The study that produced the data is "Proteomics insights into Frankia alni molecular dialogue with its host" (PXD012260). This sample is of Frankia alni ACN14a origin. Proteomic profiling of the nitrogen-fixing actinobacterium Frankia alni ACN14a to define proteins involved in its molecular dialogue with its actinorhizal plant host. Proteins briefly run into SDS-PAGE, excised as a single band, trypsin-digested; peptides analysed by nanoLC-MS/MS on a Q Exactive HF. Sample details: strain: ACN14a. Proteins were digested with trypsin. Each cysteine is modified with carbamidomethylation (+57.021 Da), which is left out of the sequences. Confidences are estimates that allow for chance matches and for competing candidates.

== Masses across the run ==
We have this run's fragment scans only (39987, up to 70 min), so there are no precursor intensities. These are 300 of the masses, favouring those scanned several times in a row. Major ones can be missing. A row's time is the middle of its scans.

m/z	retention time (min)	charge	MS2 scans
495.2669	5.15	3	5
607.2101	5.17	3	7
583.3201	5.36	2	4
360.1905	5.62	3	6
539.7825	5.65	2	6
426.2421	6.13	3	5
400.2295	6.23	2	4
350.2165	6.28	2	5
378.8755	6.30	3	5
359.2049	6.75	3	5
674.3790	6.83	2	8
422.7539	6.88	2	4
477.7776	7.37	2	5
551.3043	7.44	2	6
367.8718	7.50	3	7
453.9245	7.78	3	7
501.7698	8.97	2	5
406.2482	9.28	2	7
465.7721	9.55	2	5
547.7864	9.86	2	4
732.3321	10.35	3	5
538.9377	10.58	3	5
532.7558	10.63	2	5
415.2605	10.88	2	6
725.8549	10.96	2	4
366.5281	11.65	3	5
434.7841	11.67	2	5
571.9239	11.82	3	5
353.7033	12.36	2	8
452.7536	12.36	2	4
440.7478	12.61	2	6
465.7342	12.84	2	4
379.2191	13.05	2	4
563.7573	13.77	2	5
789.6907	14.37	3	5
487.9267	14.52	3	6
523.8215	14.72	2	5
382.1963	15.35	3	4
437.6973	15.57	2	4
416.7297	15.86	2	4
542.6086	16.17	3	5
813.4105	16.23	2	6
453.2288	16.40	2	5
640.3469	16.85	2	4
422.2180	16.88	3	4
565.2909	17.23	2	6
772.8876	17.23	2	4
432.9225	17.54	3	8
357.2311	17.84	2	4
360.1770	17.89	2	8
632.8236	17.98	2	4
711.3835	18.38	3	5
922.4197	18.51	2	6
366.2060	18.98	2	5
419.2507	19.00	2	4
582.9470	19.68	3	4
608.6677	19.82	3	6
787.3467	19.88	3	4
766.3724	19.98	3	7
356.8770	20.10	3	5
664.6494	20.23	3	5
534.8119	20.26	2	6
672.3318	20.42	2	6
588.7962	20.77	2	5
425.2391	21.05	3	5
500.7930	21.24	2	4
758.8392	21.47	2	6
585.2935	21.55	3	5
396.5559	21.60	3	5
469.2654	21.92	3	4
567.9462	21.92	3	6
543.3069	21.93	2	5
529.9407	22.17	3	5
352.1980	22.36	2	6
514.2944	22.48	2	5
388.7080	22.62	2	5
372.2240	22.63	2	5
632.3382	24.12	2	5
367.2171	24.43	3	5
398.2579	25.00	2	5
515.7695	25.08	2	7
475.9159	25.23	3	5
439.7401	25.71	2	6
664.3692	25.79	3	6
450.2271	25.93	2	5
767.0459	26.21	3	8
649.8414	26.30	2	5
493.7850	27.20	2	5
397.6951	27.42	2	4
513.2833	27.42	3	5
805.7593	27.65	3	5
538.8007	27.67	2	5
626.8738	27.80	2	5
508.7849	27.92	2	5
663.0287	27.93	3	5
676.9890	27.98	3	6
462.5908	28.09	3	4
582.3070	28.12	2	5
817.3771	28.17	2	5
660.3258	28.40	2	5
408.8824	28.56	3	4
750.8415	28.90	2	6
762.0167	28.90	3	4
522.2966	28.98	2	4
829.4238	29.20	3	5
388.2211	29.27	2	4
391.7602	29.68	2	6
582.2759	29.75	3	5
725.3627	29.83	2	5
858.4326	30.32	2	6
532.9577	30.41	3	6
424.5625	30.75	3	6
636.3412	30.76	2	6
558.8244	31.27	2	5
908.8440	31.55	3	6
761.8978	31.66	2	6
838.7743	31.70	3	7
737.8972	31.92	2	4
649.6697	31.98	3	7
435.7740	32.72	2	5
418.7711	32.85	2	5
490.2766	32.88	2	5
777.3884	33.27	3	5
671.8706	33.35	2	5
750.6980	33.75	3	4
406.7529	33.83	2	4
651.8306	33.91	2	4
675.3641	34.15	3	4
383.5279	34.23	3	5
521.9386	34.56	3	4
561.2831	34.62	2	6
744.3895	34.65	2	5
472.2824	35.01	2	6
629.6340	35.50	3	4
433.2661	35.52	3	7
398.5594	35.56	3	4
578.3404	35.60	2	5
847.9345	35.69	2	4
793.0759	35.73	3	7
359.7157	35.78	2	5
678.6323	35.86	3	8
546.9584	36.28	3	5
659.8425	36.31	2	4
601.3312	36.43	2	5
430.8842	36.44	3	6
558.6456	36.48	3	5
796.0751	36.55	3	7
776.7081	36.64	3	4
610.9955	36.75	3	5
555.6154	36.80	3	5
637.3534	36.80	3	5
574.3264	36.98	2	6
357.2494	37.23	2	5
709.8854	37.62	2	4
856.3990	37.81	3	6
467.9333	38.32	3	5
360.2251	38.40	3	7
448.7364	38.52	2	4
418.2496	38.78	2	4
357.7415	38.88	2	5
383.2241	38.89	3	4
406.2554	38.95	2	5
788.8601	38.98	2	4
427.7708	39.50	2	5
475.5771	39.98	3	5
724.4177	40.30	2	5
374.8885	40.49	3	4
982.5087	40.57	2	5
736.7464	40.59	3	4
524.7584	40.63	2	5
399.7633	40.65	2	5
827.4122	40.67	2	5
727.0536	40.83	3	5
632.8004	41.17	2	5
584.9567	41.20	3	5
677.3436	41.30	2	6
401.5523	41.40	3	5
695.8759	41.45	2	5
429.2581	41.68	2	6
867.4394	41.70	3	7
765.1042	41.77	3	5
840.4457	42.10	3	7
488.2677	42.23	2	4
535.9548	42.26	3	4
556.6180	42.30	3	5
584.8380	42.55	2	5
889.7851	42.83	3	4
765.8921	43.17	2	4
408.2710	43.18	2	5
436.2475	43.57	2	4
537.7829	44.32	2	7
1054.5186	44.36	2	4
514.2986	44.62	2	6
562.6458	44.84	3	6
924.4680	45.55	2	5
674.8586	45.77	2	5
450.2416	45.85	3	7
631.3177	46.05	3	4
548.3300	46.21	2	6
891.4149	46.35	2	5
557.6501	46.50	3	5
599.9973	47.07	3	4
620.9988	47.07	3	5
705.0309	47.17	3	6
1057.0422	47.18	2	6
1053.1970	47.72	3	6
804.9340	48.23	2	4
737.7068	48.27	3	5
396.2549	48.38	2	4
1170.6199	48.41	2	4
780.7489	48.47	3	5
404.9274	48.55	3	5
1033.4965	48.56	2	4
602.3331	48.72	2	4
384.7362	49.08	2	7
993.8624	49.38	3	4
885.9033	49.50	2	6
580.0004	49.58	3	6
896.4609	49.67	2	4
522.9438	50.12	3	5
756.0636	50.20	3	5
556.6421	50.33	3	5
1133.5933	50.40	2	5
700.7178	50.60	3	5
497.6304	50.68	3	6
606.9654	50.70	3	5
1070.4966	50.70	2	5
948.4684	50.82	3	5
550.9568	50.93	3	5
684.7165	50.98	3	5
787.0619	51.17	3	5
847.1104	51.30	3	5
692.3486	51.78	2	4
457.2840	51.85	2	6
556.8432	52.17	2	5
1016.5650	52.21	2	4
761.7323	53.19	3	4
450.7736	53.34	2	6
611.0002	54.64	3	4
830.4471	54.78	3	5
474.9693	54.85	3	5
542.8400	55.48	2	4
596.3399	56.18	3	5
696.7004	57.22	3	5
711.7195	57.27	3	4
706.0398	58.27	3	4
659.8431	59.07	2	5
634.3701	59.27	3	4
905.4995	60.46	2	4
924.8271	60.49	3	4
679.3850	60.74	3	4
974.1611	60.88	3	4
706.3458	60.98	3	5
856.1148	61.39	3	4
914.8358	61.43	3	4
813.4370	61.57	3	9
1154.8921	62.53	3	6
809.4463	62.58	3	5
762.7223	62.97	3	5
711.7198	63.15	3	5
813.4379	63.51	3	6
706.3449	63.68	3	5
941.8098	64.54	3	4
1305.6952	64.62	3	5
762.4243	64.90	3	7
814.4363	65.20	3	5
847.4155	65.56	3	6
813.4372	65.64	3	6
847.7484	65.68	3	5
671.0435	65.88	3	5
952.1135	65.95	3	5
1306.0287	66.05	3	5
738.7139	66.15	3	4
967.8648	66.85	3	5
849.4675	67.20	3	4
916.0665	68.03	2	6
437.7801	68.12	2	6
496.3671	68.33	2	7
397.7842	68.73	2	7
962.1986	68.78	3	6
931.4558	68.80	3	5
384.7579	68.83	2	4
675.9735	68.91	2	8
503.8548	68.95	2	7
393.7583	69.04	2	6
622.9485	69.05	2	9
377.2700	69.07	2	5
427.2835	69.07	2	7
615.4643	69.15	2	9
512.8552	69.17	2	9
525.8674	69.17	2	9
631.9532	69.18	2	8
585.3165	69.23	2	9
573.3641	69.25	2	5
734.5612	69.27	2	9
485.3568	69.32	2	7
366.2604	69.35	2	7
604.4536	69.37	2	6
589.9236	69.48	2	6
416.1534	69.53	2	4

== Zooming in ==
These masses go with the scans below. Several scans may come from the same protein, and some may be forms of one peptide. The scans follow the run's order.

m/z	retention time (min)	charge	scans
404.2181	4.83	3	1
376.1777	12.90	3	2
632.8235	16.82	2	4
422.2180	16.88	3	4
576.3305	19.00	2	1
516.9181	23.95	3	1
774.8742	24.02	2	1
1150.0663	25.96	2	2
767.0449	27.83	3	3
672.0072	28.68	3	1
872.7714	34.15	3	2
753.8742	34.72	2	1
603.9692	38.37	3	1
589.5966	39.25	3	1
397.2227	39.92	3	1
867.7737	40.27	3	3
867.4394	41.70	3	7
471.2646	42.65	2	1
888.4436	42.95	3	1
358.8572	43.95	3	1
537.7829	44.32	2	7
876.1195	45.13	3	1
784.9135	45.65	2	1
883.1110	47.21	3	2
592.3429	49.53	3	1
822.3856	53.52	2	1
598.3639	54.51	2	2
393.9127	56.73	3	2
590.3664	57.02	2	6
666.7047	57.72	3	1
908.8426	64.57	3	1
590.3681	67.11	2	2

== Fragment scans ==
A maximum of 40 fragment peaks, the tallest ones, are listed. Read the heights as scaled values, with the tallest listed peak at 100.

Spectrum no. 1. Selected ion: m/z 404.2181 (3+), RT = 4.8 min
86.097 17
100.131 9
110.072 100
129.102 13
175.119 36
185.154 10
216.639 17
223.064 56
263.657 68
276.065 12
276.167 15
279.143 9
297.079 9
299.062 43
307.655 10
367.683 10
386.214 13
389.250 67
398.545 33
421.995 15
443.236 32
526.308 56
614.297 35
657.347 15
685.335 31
Best match: RASAGNGAHLTR
Probability correct: 99%
Source protein: Uncharacterized protein (FRAAL1562, Q0RQF8)
Annotated peaks:
m/z 175.119: y1+ +R
m/z 276.167: y2+ +T
m/z 389.250: y3+ +L
m/z 526.308: y4+ +H
m/z 263.657: y4++
m/z 386.214: b4+
m/z 443.236: b5+ +G
m/z 279.143: b6++ +N
m/z 614.297: b7+ +G
m/z 307.655: b7++
m/z 685.335: b8+ +A
m/z 398.545: precursor-NH3+++
m/z 86.097: Imm-L/I
m/z 110.072: Imm-H

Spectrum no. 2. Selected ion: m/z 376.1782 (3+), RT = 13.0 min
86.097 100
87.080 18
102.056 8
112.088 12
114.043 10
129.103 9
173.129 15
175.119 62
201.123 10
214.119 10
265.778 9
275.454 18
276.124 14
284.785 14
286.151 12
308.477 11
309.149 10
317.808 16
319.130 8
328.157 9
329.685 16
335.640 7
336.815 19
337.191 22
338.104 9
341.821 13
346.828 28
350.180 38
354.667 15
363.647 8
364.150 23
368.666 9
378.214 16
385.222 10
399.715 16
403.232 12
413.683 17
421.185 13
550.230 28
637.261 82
Best match: TRCFGCAVR
Probability correct: 30%
Source protein: Transcriptional regulator WhiB (whiB, Q0RBL3), if the peptide is right
Annotated peaks:
m/z 175.119: y1+ +R
m/z 112.088: Imm-R-NH3

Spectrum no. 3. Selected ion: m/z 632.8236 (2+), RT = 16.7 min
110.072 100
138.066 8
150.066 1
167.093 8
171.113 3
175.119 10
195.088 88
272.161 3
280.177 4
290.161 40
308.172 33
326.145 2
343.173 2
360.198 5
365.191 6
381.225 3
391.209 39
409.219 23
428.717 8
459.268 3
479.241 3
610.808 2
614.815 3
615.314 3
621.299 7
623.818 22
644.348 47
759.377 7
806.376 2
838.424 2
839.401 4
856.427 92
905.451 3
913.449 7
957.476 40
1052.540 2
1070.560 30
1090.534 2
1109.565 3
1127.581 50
Best match: HGLTPDGQVGQR
Probability correct: 99%
Source protein: N-acetylmuramoyl-L-alanine amidase (Cell wall hydrolase) (Autolysin) (FRAAL2794, Q0RM14)
Annotated peaks:
m/z 175.119: y1+ +R
m/z 360.198: y3+ +GQ
m/z 459.268: y4+ +V
m/z 644.348: y6+ +GQ
m/z 759.377: y7+ +D
m/z 856.427: y8+ +P
m/z 428.717: y8++
m/z 957.476: y9+ +T
m/z 479.241: y9++
m/z 1070.560: y10+ +L
m/z 1127.581: y11+ +G
m/z 195.088: b2+ +HG
m/z 308.172: b3+ +L
m/z 409.219: b4+ +T
m/z 621.299: b6+ +PD
m/z 806.376: b8+ +GQ
m/z 905.451: b9+ +V
m/z 1090.534: b11+ +GQ
m/z 343.173: y3-NH3+
m/z 838.424: y8-H2O+
m/z 839.401: y8-NH3+
m/z 1052.540: y10-H2O+
m/z 1109.565: y11-H2O+
m/z 290.161: b3-H2O+
m/z 391.209: b4-H2O+
m/z 167.093: a2+
m/z 280.177: a3+
m/z 381.225: a4+
m/z 623.818: precursor-H2O++
m/z 171.113: int(GL)
m/z 272.161: int(GLT)
m/z 110.072: Imm-H

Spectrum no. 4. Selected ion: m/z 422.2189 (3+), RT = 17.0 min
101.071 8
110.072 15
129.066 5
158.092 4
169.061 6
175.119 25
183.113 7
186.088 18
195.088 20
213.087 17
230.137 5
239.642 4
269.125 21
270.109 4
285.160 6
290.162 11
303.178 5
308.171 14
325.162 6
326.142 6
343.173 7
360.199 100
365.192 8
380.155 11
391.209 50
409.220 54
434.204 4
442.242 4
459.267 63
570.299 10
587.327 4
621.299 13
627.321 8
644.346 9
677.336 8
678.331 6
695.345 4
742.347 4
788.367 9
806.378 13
Same neutral mass as scan 3, at another charge and at about the same time. Shared peaks include that scan's b3+, b4+, b6+, b8+, y1+, y3+, y4+ and y6+.
Best match: HGLTPDGQVGQR
Probability correct: 99%
Source protein: N-acetylmuramoyl-L-alanine amidase (Cell wall hydrolase) (Autolysin) (FRAAL2794, Q0RM14)
Annotated peaks:
m/z 175.119: y1+ +R
m/z 303.178: y2+ +Q
m/z 360.199: y3+ +G
m/z 459.267: y4+ +V
m/z 230.137: y4++
m/z 587.327: y5+ +Q
m/z 644.346: y6+ +G
m/z 195.088: b2+ +HG
m/z 308.171: b3+ +L
m/z 409.220: b4+ +T
m/z 621.299: b6+ +PD
m/z 806.378: b8+ +GQ
m/z 158.092: y1-NH3+
m/z 343.173: y3-NH3+
m/z 442.242: y4-NH3+
m/z 570.299: y5-NH3+
m/z 627.321: y6-NH3+
m/z 742.347: y7-NH3+
m/z 290.162: b3-H2O+
m/z 391.209: b4-H2O+
m/z 788.367: b8-H2O+
m/z 186.088: int(GQ)
m/z 213.087: int(PD)
m/z 270.109: int(PDG)
m/z 101.071: Imm-Q
m/z 110.072: Imm-H

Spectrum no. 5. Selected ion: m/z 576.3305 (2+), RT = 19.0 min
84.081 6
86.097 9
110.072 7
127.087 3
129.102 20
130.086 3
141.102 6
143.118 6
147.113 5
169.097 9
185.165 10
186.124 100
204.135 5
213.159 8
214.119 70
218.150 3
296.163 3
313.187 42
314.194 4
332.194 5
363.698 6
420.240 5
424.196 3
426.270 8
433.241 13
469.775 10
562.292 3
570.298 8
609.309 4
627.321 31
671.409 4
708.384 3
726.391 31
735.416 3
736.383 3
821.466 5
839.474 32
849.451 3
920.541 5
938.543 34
Best match: unassigned

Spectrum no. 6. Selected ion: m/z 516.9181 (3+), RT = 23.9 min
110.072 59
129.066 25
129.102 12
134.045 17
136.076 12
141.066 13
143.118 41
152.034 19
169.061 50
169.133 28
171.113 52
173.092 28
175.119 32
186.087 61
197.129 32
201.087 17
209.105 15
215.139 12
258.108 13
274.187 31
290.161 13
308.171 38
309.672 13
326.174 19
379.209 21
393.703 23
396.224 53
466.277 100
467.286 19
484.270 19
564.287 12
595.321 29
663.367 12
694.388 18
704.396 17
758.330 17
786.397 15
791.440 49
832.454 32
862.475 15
Best match: GQAVHAVQDASHTLD
Probability correct: 85%
Source protein: N-acetylmuramoyl-L-alanine amidase (Cell wall hydrolase) (Autolysin) (FRAAL2794, Q0RM14)
Annotated peaks:
m/z 134.045: y1+ +D
m/z 758.330: y7+
m/z 186.087: b2+ +GQ
m/z 564.287: b6+
m/z 663.367: b7+ +V
m/z 169.061: b2-NH3+
m/z 308.171: int(AVH)
m/z 379.209: int(AVHA)
m/z 110.072: Imm-H

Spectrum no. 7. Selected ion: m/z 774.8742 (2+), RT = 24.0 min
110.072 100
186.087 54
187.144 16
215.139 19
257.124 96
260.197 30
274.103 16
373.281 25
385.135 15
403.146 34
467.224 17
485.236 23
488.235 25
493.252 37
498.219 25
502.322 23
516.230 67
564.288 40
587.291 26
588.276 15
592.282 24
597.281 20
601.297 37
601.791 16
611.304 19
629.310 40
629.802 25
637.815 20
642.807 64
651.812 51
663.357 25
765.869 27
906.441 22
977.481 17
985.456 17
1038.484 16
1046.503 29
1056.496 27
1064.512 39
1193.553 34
The same neutral mass as scan 6, at another charge and at about the same time. Recurring here: scan 6's b2+, b6+ and b7+.
Best match: GQAVHAVQDASHTLD
Probability correct: 99%
Source protein: N-acetylmuramoyl-L-alanine amidase (Cell wall hydrolase) (Autolysin) (FRAAL2794, Q0RM14)
Annotated peaks:
m/z 485.236: y4+
m/z 985.456: y9+
m/z 1056.496: y10+ +A
m/z 1193.553: y11+ +H
m/z 597.281: y11++
m/z 186.087: b2+ +GQ
m/z 257.124: b3+ +A
m/z 493.252: b5+ +VH
m/z 564.288: b6+ +A
m/z 663.357: b7+ +V
m/z 906.441: b9+ +QD
m/z 977.481: b10+ +A
m/z 1064.512: b11+ +S
m/z 651.812: b13++ +HT
m/z 467.224: y4-H2O+
m/z 1038.484: y10-H2O+
m/z 588.276: y11-H2O++
m/z 637.815: y12-H2O++
m/z 1046.503: b11-H2O+
m/z 592.282: b12-H2O++
m/z 642.807: b13-H2O++
m/z 765.869: precursor-H2O++
m/z 187.144: int(TL-CO)
m/z 215.139: int(TL)
m/z 274.103: int(DAS)
m/z 110.072: Imm-H

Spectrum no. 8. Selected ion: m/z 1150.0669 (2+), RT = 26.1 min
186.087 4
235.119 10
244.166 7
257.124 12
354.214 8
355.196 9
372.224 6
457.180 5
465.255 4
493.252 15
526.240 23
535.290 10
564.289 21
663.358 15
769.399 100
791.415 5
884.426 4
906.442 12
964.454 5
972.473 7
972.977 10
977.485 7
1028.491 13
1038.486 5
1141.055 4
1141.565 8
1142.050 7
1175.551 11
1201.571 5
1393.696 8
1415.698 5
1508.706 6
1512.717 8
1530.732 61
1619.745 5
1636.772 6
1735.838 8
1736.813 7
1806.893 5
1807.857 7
Relative to scan 7, this peptide measures about 750.39 Da heavier. Shared peaks include scan 7's b2+, b3+, b5+, b6+, b7+, b9+ and b10+. Moved by the same mass, divided by the ion's charge: that scan's y9+ to 1735.838 (y15+ here), y10+ to 1806.893 (y16+ here), y11++ to 972.473 (y17++ here).
Best match: GQAVHAVQDASHTLDPHYQPK
Probability correct: 99%
Source protein: N-acetylmuramoyl-L-alanine amidase (Cell wall hydrolase) (Autolysin) (FRAAL2794, Q0RM14)
Annotated peaks:
m/z 244.166: y2+ +PK
m/z 372.224: y3+ +Q
m/z 535.290: y4+ +Y
m/z 769.399: y6+ +PH
m/z 884.426: y7+ +D
m/z 1393.696: y12+
m/z 1508.706: y13+ +D
m/z 1636.772: y14+ +Q
m/z 1735.838: y15+ +V
m/z 1806.893: y16+ +A
m/z 972.473: y17++ +H
m/z 186.087: b2+ +GQ
m/z 257.124: b3+ +A
m/z 493.252: b5+ +VH
m/z 564.289: b6+ +A
m/z 663.358: b7+ +V
m/z 791.415: b8+ +Q
m/z 906.442: b9+ +D
m/z 977.485: b10+ +A
m/z 1201.571: b12+ +SH
m/z 1415.698: b14+ +TL
m/z 1530.732: b15+ +D
m/z 964.454: b18++ +PHY
m/z 1028.491: b19++ +Q
m/z 354.214: y3-H2O+
m/z 355.196: y3-NH3+
m/z 1619.745: y14-NH3+
m/z 1512.717: b15-H2O+
m/z 465.255: a5+
m/z 1141.055: precursor-H2O++
m/z 235.119: int(PH)
m/z 526.240: int(PHYQ)
m/z 972.977: y17++ isotope
m/z 1141.565: precursor-H2O++ isotope

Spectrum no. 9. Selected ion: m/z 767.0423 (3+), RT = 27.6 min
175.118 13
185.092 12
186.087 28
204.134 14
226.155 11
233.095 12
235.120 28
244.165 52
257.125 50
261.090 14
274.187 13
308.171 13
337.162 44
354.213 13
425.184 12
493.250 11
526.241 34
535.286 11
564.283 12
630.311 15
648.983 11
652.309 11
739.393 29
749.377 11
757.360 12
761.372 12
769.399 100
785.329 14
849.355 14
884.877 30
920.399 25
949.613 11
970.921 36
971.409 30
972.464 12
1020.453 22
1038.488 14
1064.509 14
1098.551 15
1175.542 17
Same neutral mass as scan 8, at another charge, but 2 min later. Recurring here: that scan's b2+, b3+, b5+, b6+, y2+, y4+, y6+ and y17++.
Best match: GQAVHAVQDASHTLDPHYQPK
Probability correct: 99%
Source protein: N-acetylmuramoyl-L-alanine amidase (Cell wall hydrolase) (Autolysin) (FRAAL2794, Q0RM14)
Annotated peaks:
m/z 244.165: y2+ +PK
m/z 535.286: y4+ +YQ
m/z 769.399: y6+ +PH
m/z 1098.551: y9+ +TLD
m/z 972.464: y17++
m/z 186.087: b2+ +GQ
m/z 257.125: b3+ +A
m/z 493.250: b5+ +VH
m/z 564.283: b6+ +A
m/z 1064.509: b11+
m/z 226.155: y2-H2O+
m/z 354.213: y3-H2O+
m/z 757.360: b15-NH3++
m/z 761.372: precursor-NH3+++
m/z 308.171: int(AVH)
m/z 526.241: int(PHYQ)

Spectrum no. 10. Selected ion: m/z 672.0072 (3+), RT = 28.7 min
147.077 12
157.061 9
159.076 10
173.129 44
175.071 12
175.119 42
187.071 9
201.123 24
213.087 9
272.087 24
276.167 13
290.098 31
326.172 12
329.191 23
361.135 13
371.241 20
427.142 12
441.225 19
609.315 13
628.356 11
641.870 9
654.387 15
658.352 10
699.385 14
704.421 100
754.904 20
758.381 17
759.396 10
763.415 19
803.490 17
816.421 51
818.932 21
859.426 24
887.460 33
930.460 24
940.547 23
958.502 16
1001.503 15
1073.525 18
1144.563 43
Best match: SSDAQQDTAGLHVPVHPVR
Probability correct: 99%
Source protein: Fused isobutyryl-CoA mutase (mcm, Q0RDH2)
Annotated peaks:
m/z 175.119: y1+ +R
m/z 371.241: y3+ +PV
m/z 704.421: y6+ +PVH
m/z 803.490: y7+ +V
m/z 940.547: y8+ +H
m/z 641.870: y12++
m/z 699.385: y13++ +D
m/z 763.415: y14++ +Q
m/z 175.071: b2+ +SS
m/z 290.098: b3+ +D
m/z 361.135: b4+ +A
m/z 754.904: y14-NH3++
m/z 818.932: y15-NH3++
m/z 157.061: b2-H2O+
m/z 272.087: b3-H2O+
m/z 147.077: a2+
m/z 159.076: int(DA-CO)
m/z 187.071: int(DA)

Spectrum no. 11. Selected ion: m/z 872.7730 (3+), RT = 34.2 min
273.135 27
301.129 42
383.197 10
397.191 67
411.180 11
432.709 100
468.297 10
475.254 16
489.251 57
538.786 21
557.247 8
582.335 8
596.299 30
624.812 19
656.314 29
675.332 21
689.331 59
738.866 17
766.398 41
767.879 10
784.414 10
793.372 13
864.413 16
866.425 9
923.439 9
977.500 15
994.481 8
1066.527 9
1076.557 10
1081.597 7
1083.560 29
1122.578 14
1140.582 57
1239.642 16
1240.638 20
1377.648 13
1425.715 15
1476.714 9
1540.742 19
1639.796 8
Best match: HYQGAVHALVDGEVGPTTW(ox)NHLAK
Probability correct: 90%
Source protein: N-acetylmuramoyl-L-alanine amidase (Cell wall hydrolase) (Autolysin) (FRAAL2794, Q0RM14)
Annotated peaks:
m/z 468.297: y4+
m/z 582.335: y5+ +N
m/z 784.414: y6+ +W(ox)
m/z 1083.560: y9+ +PTT
m/z 1140.582: y10+ +G
m/z 1239.642: y11+ +V
m/z 1425.715: y13+ +GE
m/z 1540.742: y14+ +D
m/z 1639.796: y15+ +V
m/z 301.129: b2+ +HY
m/z 557.247: b5+ +QGA
m/z 656.314: b6+ +V
m/z 793.372: b7+ +H
m/z 397.191: b7++
m/z 864.413: b8+ +A
m/z 432.709: b8++
m/z 977.500: b9+ +L
m/z 489.251: b9++
m/z 1076.557: b10+ +V
m/z 538.786: b10++
m/z 596.299: b11++ +D
m/z 624.812: b12++ +G
m/z 1377.648: b13+ +E
m/z 689.331: b13++
m/z 1476.714: b14+ +V
m/z 738.866: b14++
m/z 866.425: b17++ +GPT
m/z 1066.527: y9-NH3+
m/z 1122.578: y10-H2O+
m/z 411.180: b3-H2O+
m/z 273.135: a2+
m/z 1240.638: y11+ isotope

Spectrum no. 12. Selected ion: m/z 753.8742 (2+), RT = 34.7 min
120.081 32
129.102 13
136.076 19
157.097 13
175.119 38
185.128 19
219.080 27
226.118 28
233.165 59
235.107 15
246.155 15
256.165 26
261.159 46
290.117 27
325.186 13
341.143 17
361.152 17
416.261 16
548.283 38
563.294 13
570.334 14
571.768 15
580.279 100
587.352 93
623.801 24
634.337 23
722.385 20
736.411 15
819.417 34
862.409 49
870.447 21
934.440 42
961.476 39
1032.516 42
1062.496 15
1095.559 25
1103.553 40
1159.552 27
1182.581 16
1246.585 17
Best match: IFSPQDGQAM(ox)GLAR
Probability correct: 99%
Source protein: Fused isobutyryl-CoA mutase (mcm, Q0RDH2)
Annotated peaks:
m/z 175.119: y1+ +R
m/z 246.155: y2+ +A
m/z 416.261: y4+ +GL
m/z 563.294: y5+ +M(ox)
m/z 634.337: y6+ +A
m/z 819.417: y8+ +GQ
m/z 934.440: y9+ +D
m/z 1062.496: y10+ +Q
m/z 1159.552: y11+ +P
m/z 580.279: y11++
m/z 1246.585: y12+ +S
m/z 623.801: y12++
m/z 261.159: b2+ +IF
m/z 570.334: y6-CH4SO+
m/z 870.447: y9-CH4SO+
m/z 1095.559: y11-CH4SO+
m/z 548.283: y11-CH4SO++
m/z 571.768: y11-NH3++
m/z 1182.581: y12-CH4SO+
m/z 233.165: a2+
m/z 185.128: int(LA)
m/z 219.080: int(AM(ox))
m/z 226.118: int(PQ)
m/z 235.107: int(FS)
m/z 341.143: int(PQD)
m/z 120.081: Imm-F

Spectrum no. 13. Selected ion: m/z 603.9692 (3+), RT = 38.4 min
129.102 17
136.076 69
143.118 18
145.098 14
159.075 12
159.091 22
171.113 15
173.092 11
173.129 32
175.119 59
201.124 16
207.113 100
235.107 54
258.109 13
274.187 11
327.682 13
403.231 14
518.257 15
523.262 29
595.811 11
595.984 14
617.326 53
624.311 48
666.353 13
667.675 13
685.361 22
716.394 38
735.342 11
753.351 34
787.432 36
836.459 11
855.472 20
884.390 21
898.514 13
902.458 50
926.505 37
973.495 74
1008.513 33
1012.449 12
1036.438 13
Best match: ISDRGGVLGAMETGYQR
Probability correct: 99%
Source protein: Fused isobutyryl-CoA mutase (mcm, Q0RDH2)
Annotated peaks:
m/z 175.119: y1+ +R
m/z 523.262: y4+ +GYQ
m/z 624.311: y5+ +T
m/z 753.351: y6+ +E
m/z 884.390: y7+ +M
m/z 1012.449: y9+ +GA
m/z 201.124: b2+ +IS
m/z 685.361: b7+
m/z 855.472: b9+ +LG
m/z 926.505: b10+ +A
m/z 735.342: y6-H2O+
m/z 173.129: a2+
m/z 898.514: a10+
m/z 136.076: Imm-Y
Probable second peptide in the scan: AYADAVVDEVR [z=2] - b2+ 235.107, y2+ 274.187, y3+ 403.231, y4+ 518.257, y5+ 617.326, y6+ 716.394, y7+ 787.432, y8+ 902.458, y9+ 973.495

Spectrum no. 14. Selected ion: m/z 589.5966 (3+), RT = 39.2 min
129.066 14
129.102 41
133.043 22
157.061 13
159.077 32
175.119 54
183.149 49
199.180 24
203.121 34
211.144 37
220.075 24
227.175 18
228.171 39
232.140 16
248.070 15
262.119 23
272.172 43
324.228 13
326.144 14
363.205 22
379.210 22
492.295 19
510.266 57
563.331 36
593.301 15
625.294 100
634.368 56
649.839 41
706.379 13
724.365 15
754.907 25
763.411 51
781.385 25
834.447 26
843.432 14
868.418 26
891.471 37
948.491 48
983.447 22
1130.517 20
Best match: CSFNKFDSGVDFSTR
Probability correct: 99%
Source protein: Uncharacterized protein (FRAAL1562, Q0RQF8)
Annotated peaks:
m/z 175.119: y1+ +R
m/z 363.205: y3+ +ST
m/z 510.266: y4+ +F
m/z 625.294: y5+ +D
m/z 724.365: y6+ +V
m/z 781.385: y7+ +G
m/z 868.418: y8+ +S
m/z 983.447: y9+ +D
m/z 1130.517: y10+ +F
m/z 248.070: b2+ +CS
m/z 133.043: a1+
m/z 220.075: a2+

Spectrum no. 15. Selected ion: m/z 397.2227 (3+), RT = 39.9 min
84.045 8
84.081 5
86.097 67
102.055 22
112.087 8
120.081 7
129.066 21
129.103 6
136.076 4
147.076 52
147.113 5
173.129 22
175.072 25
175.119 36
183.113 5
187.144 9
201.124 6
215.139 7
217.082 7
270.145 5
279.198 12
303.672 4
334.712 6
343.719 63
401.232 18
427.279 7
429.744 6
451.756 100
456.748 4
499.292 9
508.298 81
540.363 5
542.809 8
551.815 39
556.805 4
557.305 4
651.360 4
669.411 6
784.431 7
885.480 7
Best match: SSLTDELLRR
Probability correct: 99%
Source protein: Fused isobutyryl-CoA mutase (mcm, Q0RDH2)
Annotated peaks:
m/z 175.119: y1+ +R
m/z 279.198: y4++ +LLR
m/z 343.719: y5++ +E
m/z 401.232: y6++ +D
m/z 451.756: y7++ +T
m/z 508.298: y8++ +L
m/z 551.815: y9++ +S
m/z 175.072: b2+ +SS
m/z 427.279: y3-NH3+
m/z 540.363: y4-NH3+
m/z 669.411: y5-NH3+
m/z 334.712: y5-H2O++
m/z 784.431: y6-NH3+
m/z 885.480: y7-NH3+
m/z 499.292: y8-H2O++
m/z 542.809: y9-H2O++
m/z 270.145: b3-H2O+
m/z 147.076: a2+
m/z 173.129: int(SL-CO)
m/z 183.113: int(SL-H2O)
m/z 187.144: int(LT-CO)
m/z 201.124: int(SL)
m/z 215.139: int(LT)
m/z 217.082: int(TD)
m/z 84.045: Imm-E-H2O
m/z 86.097: Imm-L/I
m/z 102.055: Imm-E
m/z 112.087: Imm-R-NH3

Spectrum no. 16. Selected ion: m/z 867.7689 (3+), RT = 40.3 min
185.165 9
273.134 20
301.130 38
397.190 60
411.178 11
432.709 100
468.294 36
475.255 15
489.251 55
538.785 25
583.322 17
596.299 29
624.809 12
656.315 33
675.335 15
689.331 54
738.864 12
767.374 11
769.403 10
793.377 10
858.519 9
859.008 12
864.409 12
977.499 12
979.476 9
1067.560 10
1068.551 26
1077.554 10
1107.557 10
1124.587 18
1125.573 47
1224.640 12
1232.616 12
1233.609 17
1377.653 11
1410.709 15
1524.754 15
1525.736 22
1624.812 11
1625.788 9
Relative to scan 11, the neutral mass is about 15.01 Da lighter. Recurring here: scan 11's b9++, b10++, b11++, b12++, b13+, b13++, b14++ and y4+. Moved by the same mass: scan 11's y6+ to 769.403, y9+ to 1068.551, y10+ to 1125.573, y11+ to 1224.640, y13+ to 1410.709.
Best match: HYQGAVHALVDGEVGPTTWN(deam)HLAK
Probability correct: 99%
Source protein: N-acetylmuramoyl-L-alanine amidase (Cell wall hydrolase) (Autolysin) (FRAAL2794, Q0RM14)
Annotated peaks:
m/z 468.294: y4+
m/z 583.322: y5+ +N(deam)
m/z 769.403: y6+ +W
m/z 1068.551: y9+ +PTT
m/z 1125.573: y10+ +G
m/z 1224.640: y11+ +V
m/z 1410.709: y13+ +GE
m/z 1525.736: y14+ +D
m/z 1624.812: y15+ +V
m/z 1232.616: y23++
m/z 301.130: b2+ +HY
m/z 656.315: b6+
m/z 793.377: b7+ +H
m/z 397.190: b7++
m/z 864.409: b8+ +A
m/z 432.709: b8++
m/z 977.499: b9+ +L
m/z 489.251: b9++
m/z 538.785: b10++ +V
m/z 596.299: b11++ +D
m/z 624.809: b12++ +G
m/z 1377.653: b13+ +E
m/z 689.331: b13++
m/z 738.864: b14++ +V
m/z 767.374: b15++ +G
m/z 1107.557: y10-H2O+
m/z 411.178: b3-H2O+
m/z 273.134: a2+

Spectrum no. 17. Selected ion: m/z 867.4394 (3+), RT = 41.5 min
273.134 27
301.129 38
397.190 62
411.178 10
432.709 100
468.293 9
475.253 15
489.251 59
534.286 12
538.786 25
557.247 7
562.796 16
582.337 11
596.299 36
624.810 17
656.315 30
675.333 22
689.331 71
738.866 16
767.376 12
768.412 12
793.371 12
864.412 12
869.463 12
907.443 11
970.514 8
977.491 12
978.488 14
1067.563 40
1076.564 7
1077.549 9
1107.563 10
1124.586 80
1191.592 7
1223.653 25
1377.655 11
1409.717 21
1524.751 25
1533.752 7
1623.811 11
Compared with scan 16, the neutral mass is about 0.99 Da lighter. The peaks in common include scan 16's b10++, b11++, b12++, b13+, b13++, b14++, b15++ and y4+. Moved by the same mass: scan 16's y5+ to 582.337, y6+ to 768.412, y9+ to 1067.563, y10+ to 1124.586, y11+ to 1223.653.
Best match: HYQGAVHALVDGEVGPTTWNHLAK
Probability correct: 99%
Source protein: N-acetylmuramoyl-L-alanine amidase (Cell wall hydrolase) (Autolysin) (FRAAL2794, Q0RM14)
Annotated peaks:
m/z 468.293: y4+
m/z 582.337: y5+ +N
m/z 768.412: y6+ +W
m/z 869.463: y7+ +T
m/z 970.514: y8+ +T
m/z 1067.563: y9+ +P
m/z 534.286: y9++
m/z 1124.586: y10+ +G
m/z 562.796: y10++
m/z 1223.653: y11+ +V
m/z 1409.717: y13+ +GE
m/z 1524.751: y14+ +D
m/z 1623.811: y15+ +V
m/z 301.129: b2+ +HY
m/z 557.247: b5+ +QGA
m/z 656.315: b6+ +V
m/z 793.371: b7+ +H
m/z 397.190: b7++
m/z 864.412: b8+ +A
m/z 432.709: b8++
m/z 977.491: b9+ +L
m/z 489.251: b9++
m/z 1076.564: b10+ +V
m/z 538.786: b10++
m/z 1191.592: b11+ +D
m/z 596.299: b11++
m/z 624.810: b12++ +G
m/z 1377.655: b13+ +E
m/z 689.331: b13++
m/z 738.866: b14++ +V
m/z 1533.752: b15+ +G
m/z 767.376: b15++
m/z 1107.563: y10-NH3+
m/z 1077.549: y21-H2O++
m/z 411.178: b3-H2O+
m/z 273.134: a2+
m/z 978.488: b9+ isotope

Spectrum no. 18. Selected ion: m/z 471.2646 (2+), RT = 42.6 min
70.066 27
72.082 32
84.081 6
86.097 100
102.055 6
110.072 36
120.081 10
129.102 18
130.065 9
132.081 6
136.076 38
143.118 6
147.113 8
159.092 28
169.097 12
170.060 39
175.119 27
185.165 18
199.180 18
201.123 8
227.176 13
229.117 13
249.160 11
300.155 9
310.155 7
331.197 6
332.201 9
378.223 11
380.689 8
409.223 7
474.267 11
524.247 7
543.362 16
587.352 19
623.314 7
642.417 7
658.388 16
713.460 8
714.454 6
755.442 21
Best match: WPAIVAER
Probability correct: 99%
Source protein: Fused isobutyryl-CoA mutase (mcm, Q0RDH2)
Annotated peaks:
m/z 175.119: y1+ +R
m/z 474.267: y4+ +VAE
m/z 587.352: y5+ +I
m/z 658.388: y6+ +A
m/z 755.442: y7+ +P
m/z 378.223: y7++
m/z 169.097: int(PA)
m/z 300.155: int(VAE)
m/z 70.066: Imm-P
m/z 72.082: Imm-V
m/z 86.097: Imm-L/I
m/z 102.055: Imm-E
m/z 159.092: Imm-W

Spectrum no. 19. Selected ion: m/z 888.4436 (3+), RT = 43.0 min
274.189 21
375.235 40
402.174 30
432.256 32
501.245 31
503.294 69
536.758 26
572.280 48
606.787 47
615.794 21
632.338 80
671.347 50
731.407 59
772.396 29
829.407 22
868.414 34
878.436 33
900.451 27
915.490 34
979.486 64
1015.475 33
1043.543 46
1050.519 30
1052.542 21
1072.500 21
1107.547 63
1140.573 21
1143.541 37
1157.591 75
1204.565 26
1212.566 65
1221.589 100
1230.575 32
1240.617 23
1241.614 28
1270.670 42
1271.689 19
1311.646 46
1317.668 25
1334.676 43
Best match: YTHVAVTGADGASVINGATM(ox)VEGATVR
Probability correct: 99%
Source protein: Copper resistance protein (Partial match) (FRAAL4307, Q0RHS4)
Annotated peaks:
m/z 274.189: y2+ +VR
m/z 375.235: y3+ +T
m/z 503.294: y5+ +GA
m/z 632.338: y6+ +E
m/z 731.407: y7+ +V
m/z 878.436: y8+ +M(ox)
m/z 979.486: y9+ +T
m/z 1050.519: y10+ +A
m/z 1107.547: y11+ +G
m/z 1221.589: y12+ +N
m/z 1334.676: y13+ +I
m/z 402.174: b3+ +YTH
m/z 501.245: b4+ +V
m/z 572.280: b5+ +A
m/z 671.347: b6+ +V
m/z 772.396: b7+ +T
m/z 829.407: b8+ +G
m/z 900.451: b9+ +A
m/z 1015.475: b10+ +D
m/z 1072.500: b11+ +G
m/z 536.758: b11++
m/z 1143.541: b12+ +A
m/z 1230.575: b13+ +S
m/z 615.794: b13++
m/z 915.490: y9-CH4SO+
m/z 1043.543: y11-CH4SO+
m/z 1157.591: y12-CH4SO+
m/z 1204.565: y12-NH3+
m/z 1270.670: y13-CH4SO+
m/z 1317.668: y13-NH3+
m/z 1241.614: y26-H2O++
m/z 1212.566: b13-H2O+
m/z 606.787: b13-H2O++
m/z 1311.646: b14-H2O+

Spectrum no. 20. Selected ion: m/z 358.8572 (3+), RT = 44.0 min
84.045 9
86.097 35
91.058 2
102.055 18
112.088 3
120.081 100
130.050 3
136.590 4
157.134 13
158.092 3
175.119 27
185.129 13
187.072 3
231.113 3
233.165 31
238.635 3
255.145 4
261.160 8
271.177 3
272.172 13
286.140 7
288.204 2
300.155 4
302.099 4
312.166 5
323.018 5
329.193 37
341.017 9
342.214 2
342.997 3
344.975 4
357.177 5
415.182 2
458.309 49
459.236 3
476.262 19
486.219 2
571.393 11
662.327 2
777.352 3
Best match: LALDGEFGPR
Probability correct: 99%
Source protein: N-acetylmuramoyl-L-alanine amidase (Cell wall hydrolase) (Autolysin) (FRAAL2794, Q0RM14)
Annotated peaks:
m/z 175.119: y1+ +R
m/z 272.172: y2+ +P
m/z 136.590: y2++
m/z 329.193: y3+ +G
m/z 476.262: y4+ +F
m/z 238.635: y4++
m/z 662.327: y6+ +GE
m/z 777.352: y7+ +D
m/z 185.129: b2+ +LA
m/z 158.092: y1-NH3+
m/z 255.145: y2-NH3+
m/z 312.166: y3-NH3+
m/z 459.236: y4-NH3+
m/z 157.134: a2+
m/z 187.072: int(GE)
m/z 286.140: int(LDG)
m/z 300.155: int(ALD)
m/z 302.099: int(DGE)
m/z 357.177: int(ALDG)
m/z 415.182: int(LDGE)
m/z 84.045: Imm-E-H2O
m/z 86.097: Imm-L/I
m/z 102.055: Imm-E
m/z 112.088: Imm-R-NH3
m/z 120.081: Imm-F

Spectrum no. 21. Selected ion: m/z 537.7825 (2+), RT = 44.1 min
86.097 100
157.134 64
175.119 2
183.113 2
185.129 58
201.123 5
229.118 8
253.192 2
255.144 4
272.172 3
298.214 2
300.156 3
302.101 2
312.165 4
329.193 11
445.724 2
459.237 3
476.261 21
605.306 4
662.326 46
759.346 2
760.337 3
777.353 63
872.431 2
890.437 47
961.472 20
The same neutral mass as scan 20, at another charge and at about the same time. Recurring here: that scan's b2+, y1+, y2+, y3+, y4+, y6+ and y7+.
Best match: LALDGEFGPR
Probability correct: 99%
Source protein: N-acetylmuramoyl-L-alanine amidase (Cell wall hydrolase) (Autolysin) (FRAAL2794, Q0RM14)
Annotated peaks:
m/z 175.119: y1+ +R
m/z 272.172: y2+ +P
m/z 329.193: y3+ +G
m/z 476.261: y4+ +F
m/z 605.306: y5+ +E
m/z 662.326: y6+ +G
m/z 777.353: y7+ +D
m/z 890.437: y8+ +L
m/z 445.724: y8++
m/z 961.472: y9+ +A
m/z 185.129: b2+ +LA
m/z 298.214: b3+ +L
m/z 255.144: y2-NH3+
m/z 312.165: y3-NH3+
m/z 459.237: y4-NH3+
m/z 759.346: y7-H2O+
m/z 872.431: y8-H2O+
m/z 157.134: a2+
m/z 201.123: int(LD-CO)
m/z 229.118: int(LD)
m/z 300.156: int(ALD)
m/z 302.101: int(DGE)
m/z 86.097: Imm-L/I

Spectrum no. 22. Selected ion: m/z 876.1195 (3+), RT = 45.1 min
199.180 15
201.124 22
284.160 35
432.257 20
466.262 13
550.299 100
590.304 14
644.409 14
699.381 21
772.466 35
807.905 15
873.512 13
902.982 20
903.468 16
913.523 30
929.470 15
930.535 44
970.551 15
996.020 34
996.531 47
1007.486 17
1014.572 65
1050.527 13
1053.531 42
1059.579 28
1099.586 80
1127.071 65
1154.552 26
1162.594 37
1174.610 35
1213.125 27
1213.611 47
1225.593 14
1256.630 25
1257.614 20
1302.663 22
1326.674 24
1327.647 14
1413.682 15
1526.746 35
Best match: LSTAFDSVTLYGRDPAPRPDVYGK via the M+1 peak
Probability correct: 90%
Source protein: Fused isobutyryl-CoA mutase (mcm, Q0RDH2)
Annotated peaks:
m/z 466.262: y4+
m/z 1099.586: y10+
m/z 550.299: y10++
m/z 902.982: y16++
m/z 996.020: y18++ +SV
m/z 1053.531: y19++ +D
m/z 1127.071: y20++ +F
m/z 1162.594: y21++ +A
m/z 1213.125: y22++ +T
m/z 1256.630: y23++ +S
m/z 201.124: b2+ +LS
m/z 1526.746: b14+
m/z 284.160: b3-H2O+

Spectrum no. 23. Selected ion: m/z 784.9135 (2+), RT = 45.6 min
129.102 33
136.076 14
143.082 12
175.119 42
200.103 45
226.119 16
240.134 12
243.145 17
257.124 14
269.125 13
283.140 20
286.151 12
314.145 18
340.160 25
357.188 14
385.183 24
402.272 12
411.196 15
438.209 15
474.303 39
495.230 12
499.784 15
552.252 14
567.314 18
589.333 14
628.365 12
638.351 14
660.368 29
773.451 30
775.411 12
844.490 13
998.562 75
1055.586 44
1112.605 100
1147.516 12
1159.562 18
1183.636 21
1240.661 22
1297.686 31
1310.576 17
Best match: no reliable match
A peptide near this m/z would explain some peaks: AAGAGGAGGPGALADSVLR [z=2] - b2+ 143.082, y1+ 175.119, b3+ 200.103, b6+ 385.183, y4+ 474.303, y5+ 589.333, y6+ 660.368, y7+ 773.451, y8+ 844.490, y10+ 998.562, y11+ 1055.586, y12+ 1112.605, y13+ 1183.636, y14+ 1240.661, y15+ 1297.686

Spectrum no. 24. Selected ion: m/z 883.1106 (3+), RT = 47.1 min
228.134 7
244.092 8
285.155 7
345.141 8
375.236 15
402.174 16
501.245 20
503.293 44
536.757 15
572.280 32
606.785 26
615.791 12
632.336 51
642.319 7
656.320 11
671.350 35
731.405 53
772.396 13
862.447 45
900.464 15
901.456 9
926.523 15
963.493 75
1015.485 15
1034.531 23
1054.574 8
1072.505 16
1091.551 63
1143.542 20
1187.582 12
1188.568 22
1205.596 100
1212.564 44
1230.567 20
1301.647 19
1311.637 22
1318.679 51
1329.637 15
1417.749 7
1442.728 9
Compared with scan 19, the neutral mass is about 16.00 Da lighter. Recurring here: scan 19's b11++, b12+, b13+, b13++, y3+, y5+, y6+ and y7+. Moved by the same mass: that scan's y8+ to 862.447, y9+ to 963.493, y10+ to 1034.531, y11+ to 1091.551, y12+ to 1205.596.
Best match: YTHVAVTGADGASVINGATMVEGATVR
Probability correct: 99%
Source protein: Copper resistance protein (Partial match) (FRAAL4307, Q0RHS4)
Annotated peaks:
m/z 375.236: y3+ +TVR
m/z 503.293: y5+ +GA
m/z 632.336: y6+ +E
m/z 731.405: y7+ +V
m/z 862.447: y8+ +M
m/z 963.493: y9+ +T
m/z 1034.531: y10+ +A
m/z 1091.551: y11+ +G
m/z 1205.596: y12+ +N
m/z 1318.679: y13+ +I
m/z 1417.749: y14+ +V
m/z 402.174: b3+ +YTH
m/z 501.245: b4+ +V
m/z 572.280: b5+ +A
m/z 671.350: b6+ +V
m/z 772.396: b7+ +T
m/z 900.464: b9+ +GA
m/z 1015.485: b10+ +D
m/z 1072.505: b11+ +G
m/z 536.757: b11++
m/z 1143.542: b12+ +A
m/z 1230.567: b13+ +S
m/z 615.791: b13++
m/z 1329.637: b14+ +V
m/z 1442.728: b15+ +I
m/z 1187.582: b25++
m/z 1188.568: y12-NH3+
m/z 1301.647: y13-NH3+
m/z 1212.564: b13-H2O+
m/z 606.785: b13-H2O++
m/z 1311.637: b14-H2O+
m/z 656.320: b14-H2O++
m/z 228.134: int(IN)
m/z 244.092: int(GAD)
m/z 285.155: int(ING)
m/z 345.141: int(TGAD)

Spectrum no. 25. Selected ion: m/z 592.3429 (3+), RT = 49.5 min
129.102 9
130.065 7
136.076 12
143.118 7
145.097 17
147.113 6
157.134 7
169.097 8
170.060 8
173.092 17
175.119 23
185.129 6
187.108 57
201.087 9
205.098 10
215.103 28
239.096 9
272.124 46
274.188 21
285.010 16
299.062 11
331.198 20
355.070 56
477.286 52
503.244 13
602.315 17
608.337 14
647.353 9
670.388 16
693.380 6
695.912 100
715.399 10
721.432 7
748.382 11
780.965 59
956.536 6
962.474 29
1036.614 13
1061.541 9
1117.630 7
Best match: DVGLPTRPGVLPAVEVR
Probability correct: 90%
Source protein: Fused isobutyryl-CoA mutase (mcm, Q0RDH2)
Annotated peaks:
m/z 175.119: y1+ +R
m/z 274.188: y2+ +V
m/z 670.388: y6+
m/z 1036.614: y10+
m/z 695.912: y13++ +PTR
m/z 780.965: y15++ +GL
m/z 215.103: b2+ +DV
m/z 272.124: b3+ +G
m/z 187.108: a2+
m/z 169.097: int(PA)
Probable second peptide in the scan: FFRPAEVDVLVGDPSK [z=3] - y1+ 147.113, y3+ 331.198, y5+ 503.244, y6+ 602.315, y7+ 715.399, b6+ 748.382, b8+ 962.474, b9+ 1061.541

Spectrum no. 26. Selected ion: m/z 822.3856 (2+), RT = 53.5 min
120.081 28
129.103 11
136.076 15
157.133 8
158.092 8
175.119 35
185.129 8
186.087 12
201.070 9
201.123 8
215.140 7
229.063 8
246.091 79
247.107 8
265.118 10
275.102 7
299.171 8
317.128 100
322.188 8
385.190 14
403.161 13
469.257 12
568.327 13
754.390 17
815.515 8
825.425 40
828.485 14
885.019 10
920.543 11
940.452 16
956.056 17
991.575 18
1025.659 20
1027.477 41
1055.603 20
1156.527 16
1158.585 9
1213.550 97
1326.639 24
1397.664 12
Best match: MNALGESDAGEVFFR via the M+1 peak
Probability correct: 99%
Source protein: Fused isobutyryl-CoA mutase (mcm, Q0RDH2)
Annotated peaks:
m/z 175.119: y1+ +R
m/z 322.188: y2+ +F
m/z 469.257: y3+ +F
m/z 568.327: y4+ +V
m/z 754.390: y6+ +GE
m/z 825.425: y7+ +A
m/z 940.452: y8+ +D
m/z 1027.477: y9+ +S
m/z 1156.527: y10+ +E
m/z 1213.550: y11+ +G
m/z 1326.639: y12+ +L
m/z 1397.664: y13+ +A
m/z 246.091: b2+ +MN
m/z 317.128: b3+ +A
m/z 158.092: y1-NH3+
m/z 229.063: b2-NH3+
m/z 157.133: int(AL-CO)
m/z 185.129: int(AL)
m/z 186.087: int(NA)
m/z 299.171: int(NAL)
m/z 120.081: Imm-F

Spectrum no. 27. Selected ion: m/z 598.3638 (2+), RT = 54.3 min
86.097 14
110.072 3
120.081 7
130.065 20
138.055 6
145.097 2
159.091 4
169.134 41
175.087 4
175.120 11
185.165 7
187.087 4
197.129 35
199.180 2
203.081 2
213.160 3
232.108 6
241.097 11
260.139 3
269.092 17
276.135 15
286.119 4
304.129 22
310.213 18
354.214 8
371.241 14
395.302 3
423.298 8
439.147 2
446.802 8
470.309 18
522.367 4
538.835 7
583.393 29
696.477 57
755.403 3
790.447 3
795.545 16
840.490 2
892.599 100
Best match: TW(ox)PVLIVPVR
Probability correct: 75%
Source protein: N-acetylmuramoyl-L-alanine amidase (Cell wall hydrolase) (Autolysin) (FRAAL2794, Q0RM14), if the peptide is right
Annotated peaks:
m/z 175.120: y1+ +R
m/z 371.241: y3+ +PV
m/z 470.309: y4+ +V
m/z 583.393: y5+ +I
m/z 696.477: y6+ +L
m/z 795.545: y7+ +V
m/z 892.599: y8+ +P
m/z 446.802: y8++
m/z 304.129: b2+ +TW(ox)
m/z 354.214: y3-NH3+
m/z 286.119: b2-H2O+
m/z 276.135: a2+
m/z 169.134: int(PV-CO)
m/z 185.165: int(VL-CO)
m/z 197.129: int(PV)
m/z 213.160: int(VL)
m/z 310.213: int(PVL)
m/z 423.298: int(PVLI)
m/z 522.367: int(PVLIV)
m/z 86.097: Imm-L/I
m/z 159.091: Imm-W

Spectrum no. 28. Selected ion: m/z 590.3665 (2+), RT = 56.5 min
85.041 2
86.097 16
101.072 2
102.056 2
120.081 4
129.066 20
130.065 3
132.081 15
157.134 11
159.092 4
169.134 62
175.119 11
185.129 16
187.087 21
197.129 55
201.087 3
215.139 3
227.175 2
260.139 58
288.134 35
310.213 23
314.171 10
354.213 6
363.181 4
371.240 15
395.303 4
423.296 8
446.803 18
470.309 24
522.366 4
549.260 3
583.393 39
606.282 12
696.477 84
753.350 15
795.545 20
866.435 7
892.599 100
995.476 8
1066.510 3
Best match: TWPVLIVPVR
Probability correct: 99%
Source protein: N-acetylmuramoyl-L-alanine amidase (Cell wall hydrolase) (Autolysin) (FRAAL2794, Q0RM14)
Annotated peaks:
m/z 175.119: y1+ +R
m/z 371.240: y3+ +PV
m/z 470.309: y4+ +V
m/z 583.393: y5+ +I
m/z 696.477: y6+ +L
m/z 795.545: y7+ +V
m/z 892.599: y8+ +P
m/z 446.803: y8++
m/z 288.134: b2+ +TW
m/z 354.213: y3-NH3+
m/z 260.139: a2+
m/z 169.134: int(PV-CO)
m/z 197.129: int(PV)
m/z 227.175: int(LI)
m/z 310.213: int(PVL)
m/z 423.296: int(PVLI)
m/z 522.366: int(PVLIV)
m/z 86.097: Imm-L/I
m/z 159.092: Imm-W

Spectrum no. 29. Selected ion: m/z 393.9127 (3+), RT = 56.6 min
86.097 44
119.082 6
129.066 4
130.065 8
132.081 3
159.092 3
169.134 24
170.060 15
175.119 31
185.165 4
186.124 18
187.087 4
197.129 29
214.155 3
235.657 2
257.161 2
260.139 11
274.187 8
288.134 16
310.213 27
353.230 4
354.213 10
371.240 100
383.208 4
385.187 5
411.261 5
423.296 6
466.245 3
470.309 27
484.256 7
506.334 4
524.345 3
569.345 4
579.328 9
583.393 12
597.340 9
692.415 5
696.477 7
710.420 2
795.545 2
The same neutral mass as scan 28, at another charge and at about the same time. The peaks in common include that scan's b2+, y1+, y3+, y4+, y5+, y6+ and y7+.
Best match: TWPVLIVPVR
Probability correct: 99%
Source protein: N-acetylmuramoyl-L-alanine amidase (Cell wall hydrolase) (Autolysin) (FRAAL2794, Q0RM14)
Annotated peaks:
m/z 175.119: y1+ +R
m/z 274.187: y2+ +V
m/z 371.240: y3+ +P
m/z 186.124: y3++
m/z 470.309: y4+ +V
m/z 235.657: y4++
m/z 583.393: y5+ +I
m/z 696.477: y6+ +L
m/z 795.545: y7+ +V
m/z 288.134: b2+ +TW
m/z 385.187: b3+ +P
m/z 484.256: b4+ +V
m/z 597.340: b5+ +L
m/z 710.420: b6+ +I
m/z 257.161: y2-NH3+
m/z 353.230: y3-H2O+
m/z 354.213: y3-NH3+
m/z 466.245: b4-H2O+
m/z 579.328: b5-H2O+
m/z 692.415: b6-H2O+
m/z 260.139: a2+
m/z 569.345: a5+
m/z 169.134: int(PV-CO)
m/z 197.129: int(PV)
m/z 310.213: int(PVL)
m/z 383.208: int(WPV)
m/z 423.296: int(PVLI)
m/z 86.097: Imm-L/I
m/z 159.092: Imm-W

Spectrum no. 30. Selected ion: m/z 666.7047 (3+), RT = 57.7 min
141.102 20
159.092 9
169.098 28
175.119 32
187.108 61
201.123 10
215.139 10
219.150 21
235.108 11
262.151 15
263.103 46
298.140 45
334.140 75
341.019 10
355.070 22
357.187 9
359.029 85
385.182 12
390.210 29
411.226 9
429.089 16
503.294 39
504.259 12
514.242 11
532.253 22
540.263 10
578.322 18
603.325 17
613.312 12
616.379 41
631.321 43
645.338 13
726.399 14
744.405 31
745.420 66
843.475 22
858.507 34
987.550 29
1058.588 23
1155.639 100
Best match: VFGGGGGVIVPAEIELLQSR
Probability correct: 99%
Source protein: Fused isobutyryl-CoA mutase (mcm, Q0RDH2)
Annotated peaks:
m/z 175.119: y1+ +R
m/z 262.151: y2+ +S
m/z 390.210: y3+ +Q
m/z 503.294: y4+ +L
m/z 616.379: y5+ +L
m/z 745.420: y6+ +E
m/z 858.507: y7+ +I
m/z 987.550: y8+ +E
m/z 1058.588: y9+ +A
m/z 1155.639: y10+ +P
m/z 578.322: y10++
m/z 532.253: b7+
m/z 631.321: b8+ +V
m/z 744.405: b9+ +I
m/z 843.475: b10+ +V
m/z 514.242: b7-H2O+
m/z 613.312: b8-H2O+
m/z 726.399: b9-H2O+
m/z 219.150: a2+
m/z 504.259: a7+
m/z 603.325: a8+
m/z 141.102: int(PA-CO)
m/z 169.098: int(PA)
m/z 298.140: int(PAE)
m/z 411.226: int(PAEI)

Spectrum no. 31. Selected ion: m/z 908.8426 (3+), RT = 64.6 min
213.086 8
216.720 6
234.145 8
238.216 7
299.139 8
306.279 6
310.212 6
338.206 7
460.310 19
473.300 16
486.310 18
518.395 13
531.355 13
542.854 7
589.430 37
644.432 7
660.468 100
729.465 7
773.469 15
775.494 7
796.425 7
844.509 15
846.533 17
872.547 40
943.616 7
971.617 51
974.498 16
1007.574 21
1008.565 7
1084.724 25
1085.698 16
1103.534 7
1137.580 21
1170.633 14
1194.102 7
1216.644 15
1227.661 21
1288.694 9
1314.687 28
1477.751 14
Best match: unknown

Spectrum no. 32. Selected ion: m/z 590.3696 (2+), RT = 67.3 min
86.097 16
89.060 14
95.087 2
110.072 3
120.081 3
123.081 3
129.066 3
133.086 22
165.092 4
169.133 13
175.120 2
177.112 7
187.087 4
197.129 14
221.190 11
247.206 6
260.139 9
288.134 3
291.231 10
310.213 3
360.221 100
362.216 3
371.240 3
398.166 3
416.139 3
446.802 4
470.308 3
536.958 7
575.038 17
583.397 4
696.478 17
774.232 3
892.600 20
Same precursor as scan 28, but 11 min later. Recurring here: scan 28's b2+, y1+, y3+, y4+, y5+, y6+, y8+ and y8++.
Best match: TWPVLIVPVR
Probability correct: 90%
Source protein: N-acetylmuramoyl-L-alanine amidase (Cell wall hydrolase) (Autolysin) (FRAAL2794, Q0RM14)
Annotated peaks:
m/z 175.120: y1+ +R
m/z 371.240: y3+ +PV
m/z 470.308: y4+ +V
m/z 583.397: y5+ +I
m/z 696.478: y6+ +L
m/z 892.600: y8+ +PV
m/z 446.802: y8++
m/z 288.134: b2+ +TW
m/z 260.139: a2+
m/z 310.213: int(PVL)
m/z 86.097: Imm-L/I

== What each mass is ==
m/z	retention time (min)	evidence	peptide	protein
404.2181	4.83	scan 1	RASAGNGAHLTR	Uncharacterized protein (Q0RQF8)
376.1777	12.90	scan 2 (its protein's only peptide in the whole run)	TRCFGCAVR (only a guess)	whiB, if the peptide is right (rests on one peptide)
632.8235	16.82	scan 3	HGLTPDGQVGQR	N-acetylmuramoyl-L-alanine amidase (Cell wall hydrolase) (Autolysin) (Q0RM14)
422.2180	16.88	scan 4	HGLTPDGQVGQR	N-acetylmuramoyl-L-alanine amidase (Cell wall hydrolase) (Autolysin) (Q0RM14)
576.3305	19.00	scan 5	unlabelled	-
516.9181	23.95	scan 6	GQAVHAVQDASHTLD	N-acetylmuramoyl-L-alanine amidase (Cell wall hydrolase) (Autolysin) (Q0RM14)
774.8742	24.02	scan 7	GQAVHAVQDASHTLD	N-acetylmuramoyl-L-alanine amidase (Cell wall hydrolase) (Autolysin) (Q0RM14)
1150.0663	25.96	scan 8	GQAVHAVQDASHTLDPHYQPK	N-acetylmuramoyl-L-alanine amidase (Cell wall hydrolase) (Autolysin) (Q0RM14)
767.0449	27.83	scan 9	GQAVHAVQDASHTLDPHYQPK	N-acetylmuramoyl-L-alanine amidase (Cell wall hydrolase) (Autolysin) (Q0RM14)
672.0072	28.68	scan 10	SSDAQQDTAGLHVPVHPVR	mcm
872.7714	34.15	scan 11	HYQGAVHALVDGEVGPTTW(ox)NHLAK	N-acetylmuramoyl-L-alanine amidase (Cell wall hydrolase) (Autolysin) (Q0RM14)
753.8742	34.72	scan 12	IFSPQDGQAM(ox)GLAR	mcm
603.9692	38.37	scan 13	ISDRGGVLGAMETGYQR	mcm
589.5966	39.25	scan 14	CSFNKFDSGVDFSTR	Uncharacterized protein (Q0RQF8)
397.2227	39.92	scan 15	SSLTDELLRR	mcm
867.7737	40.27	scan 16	HYQGAVHALVDGEVGPTTWN(deam)HLAK	N-acetylmuramoyl-L-alanine amidase (Cell wall hydrolase) (Autolysin) (Q0RM14)
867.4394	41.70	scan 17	HYQGAVHALVDGEVGPTTWNHLAK	N-acetylmuramoyl-L-alanine amidase (Cell wall hydrolase) (Autolysin) (Q0RM14)
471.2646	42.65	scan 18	WPAIVAER	mcm
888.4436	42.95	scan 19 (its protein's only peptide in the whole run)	YTHVAVTGADGASVINGATM(ox)VEGATVR	Copper resistance protein (Partial match) (Q0RHS4) (rests on one peptide)
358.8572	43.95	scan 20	LALDGEFGPR	N-acetylmuramoyl-L-alanine amidase (Cell wall hydrolase) (Autolysin) (Q0RM14)
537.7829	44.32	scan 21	LALDGEFGPR	N-acetylmuramoyl-L-alanine amidase (Cell wall hydrolase) (Autolysin) (Q0RM14)
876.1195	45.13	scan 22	LSTAFDSVTLYGRDPAPRPDVYGK via the M+1 peak	mcm
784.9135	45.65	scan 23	unlabelled	-
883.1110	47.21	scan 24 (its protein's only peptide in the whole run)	YTHVAVTGADGASVINGATMVEGATVR	Copper resistance protein (Partial match) (Q0RHS4) (rests on one peptide)
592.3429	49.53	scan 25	DVGLPTRPGVLPAVEVR	mcm
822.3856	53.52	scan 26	MNALGESDAGEVFFR via the M+1 peak	mcm
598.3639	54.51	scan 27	TW(ox)PVLIVPVR (uncertain)	N-acetylmuramoyl-L-alanine amidase (Cell wall hydrolase) (Autolysin) (Q0RM14), if the peptide is right
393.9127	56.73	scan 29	TWPVLIVPVR	N-acetylmuramoyl-L-alanine amidase (Cell wall hydrolase) (Autolysin) (Q0RM14)
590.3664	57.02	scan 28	TWPVLIVPVR	N-acetylmuramoyl-L-alanine amidase (Cell wall hydrolase) (Autolysin) (Q0RM14)
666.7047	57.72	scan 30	VFGGGGGVIVPAEIELLQSR	mcm
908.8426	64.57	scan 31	unlabelled	-
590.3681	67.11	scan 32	TWPVLIVPVR	N-acetylmuramoyl-L-alanine amidase (Cell wall hydrolase) (Autolysin) (Q0RM14)

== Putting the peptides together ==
- Scans 1 and 14: 2 peptides of Uncharacterized protein (FRAAL1562, Q0RQF8). These scans cover residues 176-187 and 298-312 of its 348 residues.
- Scans 3, 4, 6, 7, 8, 9, 11, 16, 17, 20, 21, 28, 29 and 32: 6 peptides of N-acetylmuramoyl-L-alanine amidase (Cell wall hydrolase) (Autolysin) (FRAAL2794, Q0RM14). These scans cover residues 33-54, 59-89 and 96-119 of its 124 residues. Scan 27 may belong here too.
- Scans 10, 12, 13, 15, 18, 22, 25, 26 and 30: 9 peptides of Fused isobutyryl-CoA mutase (mcm, Q0RDH2). These scans cover residues 48-66, 149-168, 173-186, 260-269, 303-317, 457-473, 556-563, 663-686 and 1002-1018 of its 1141 residues.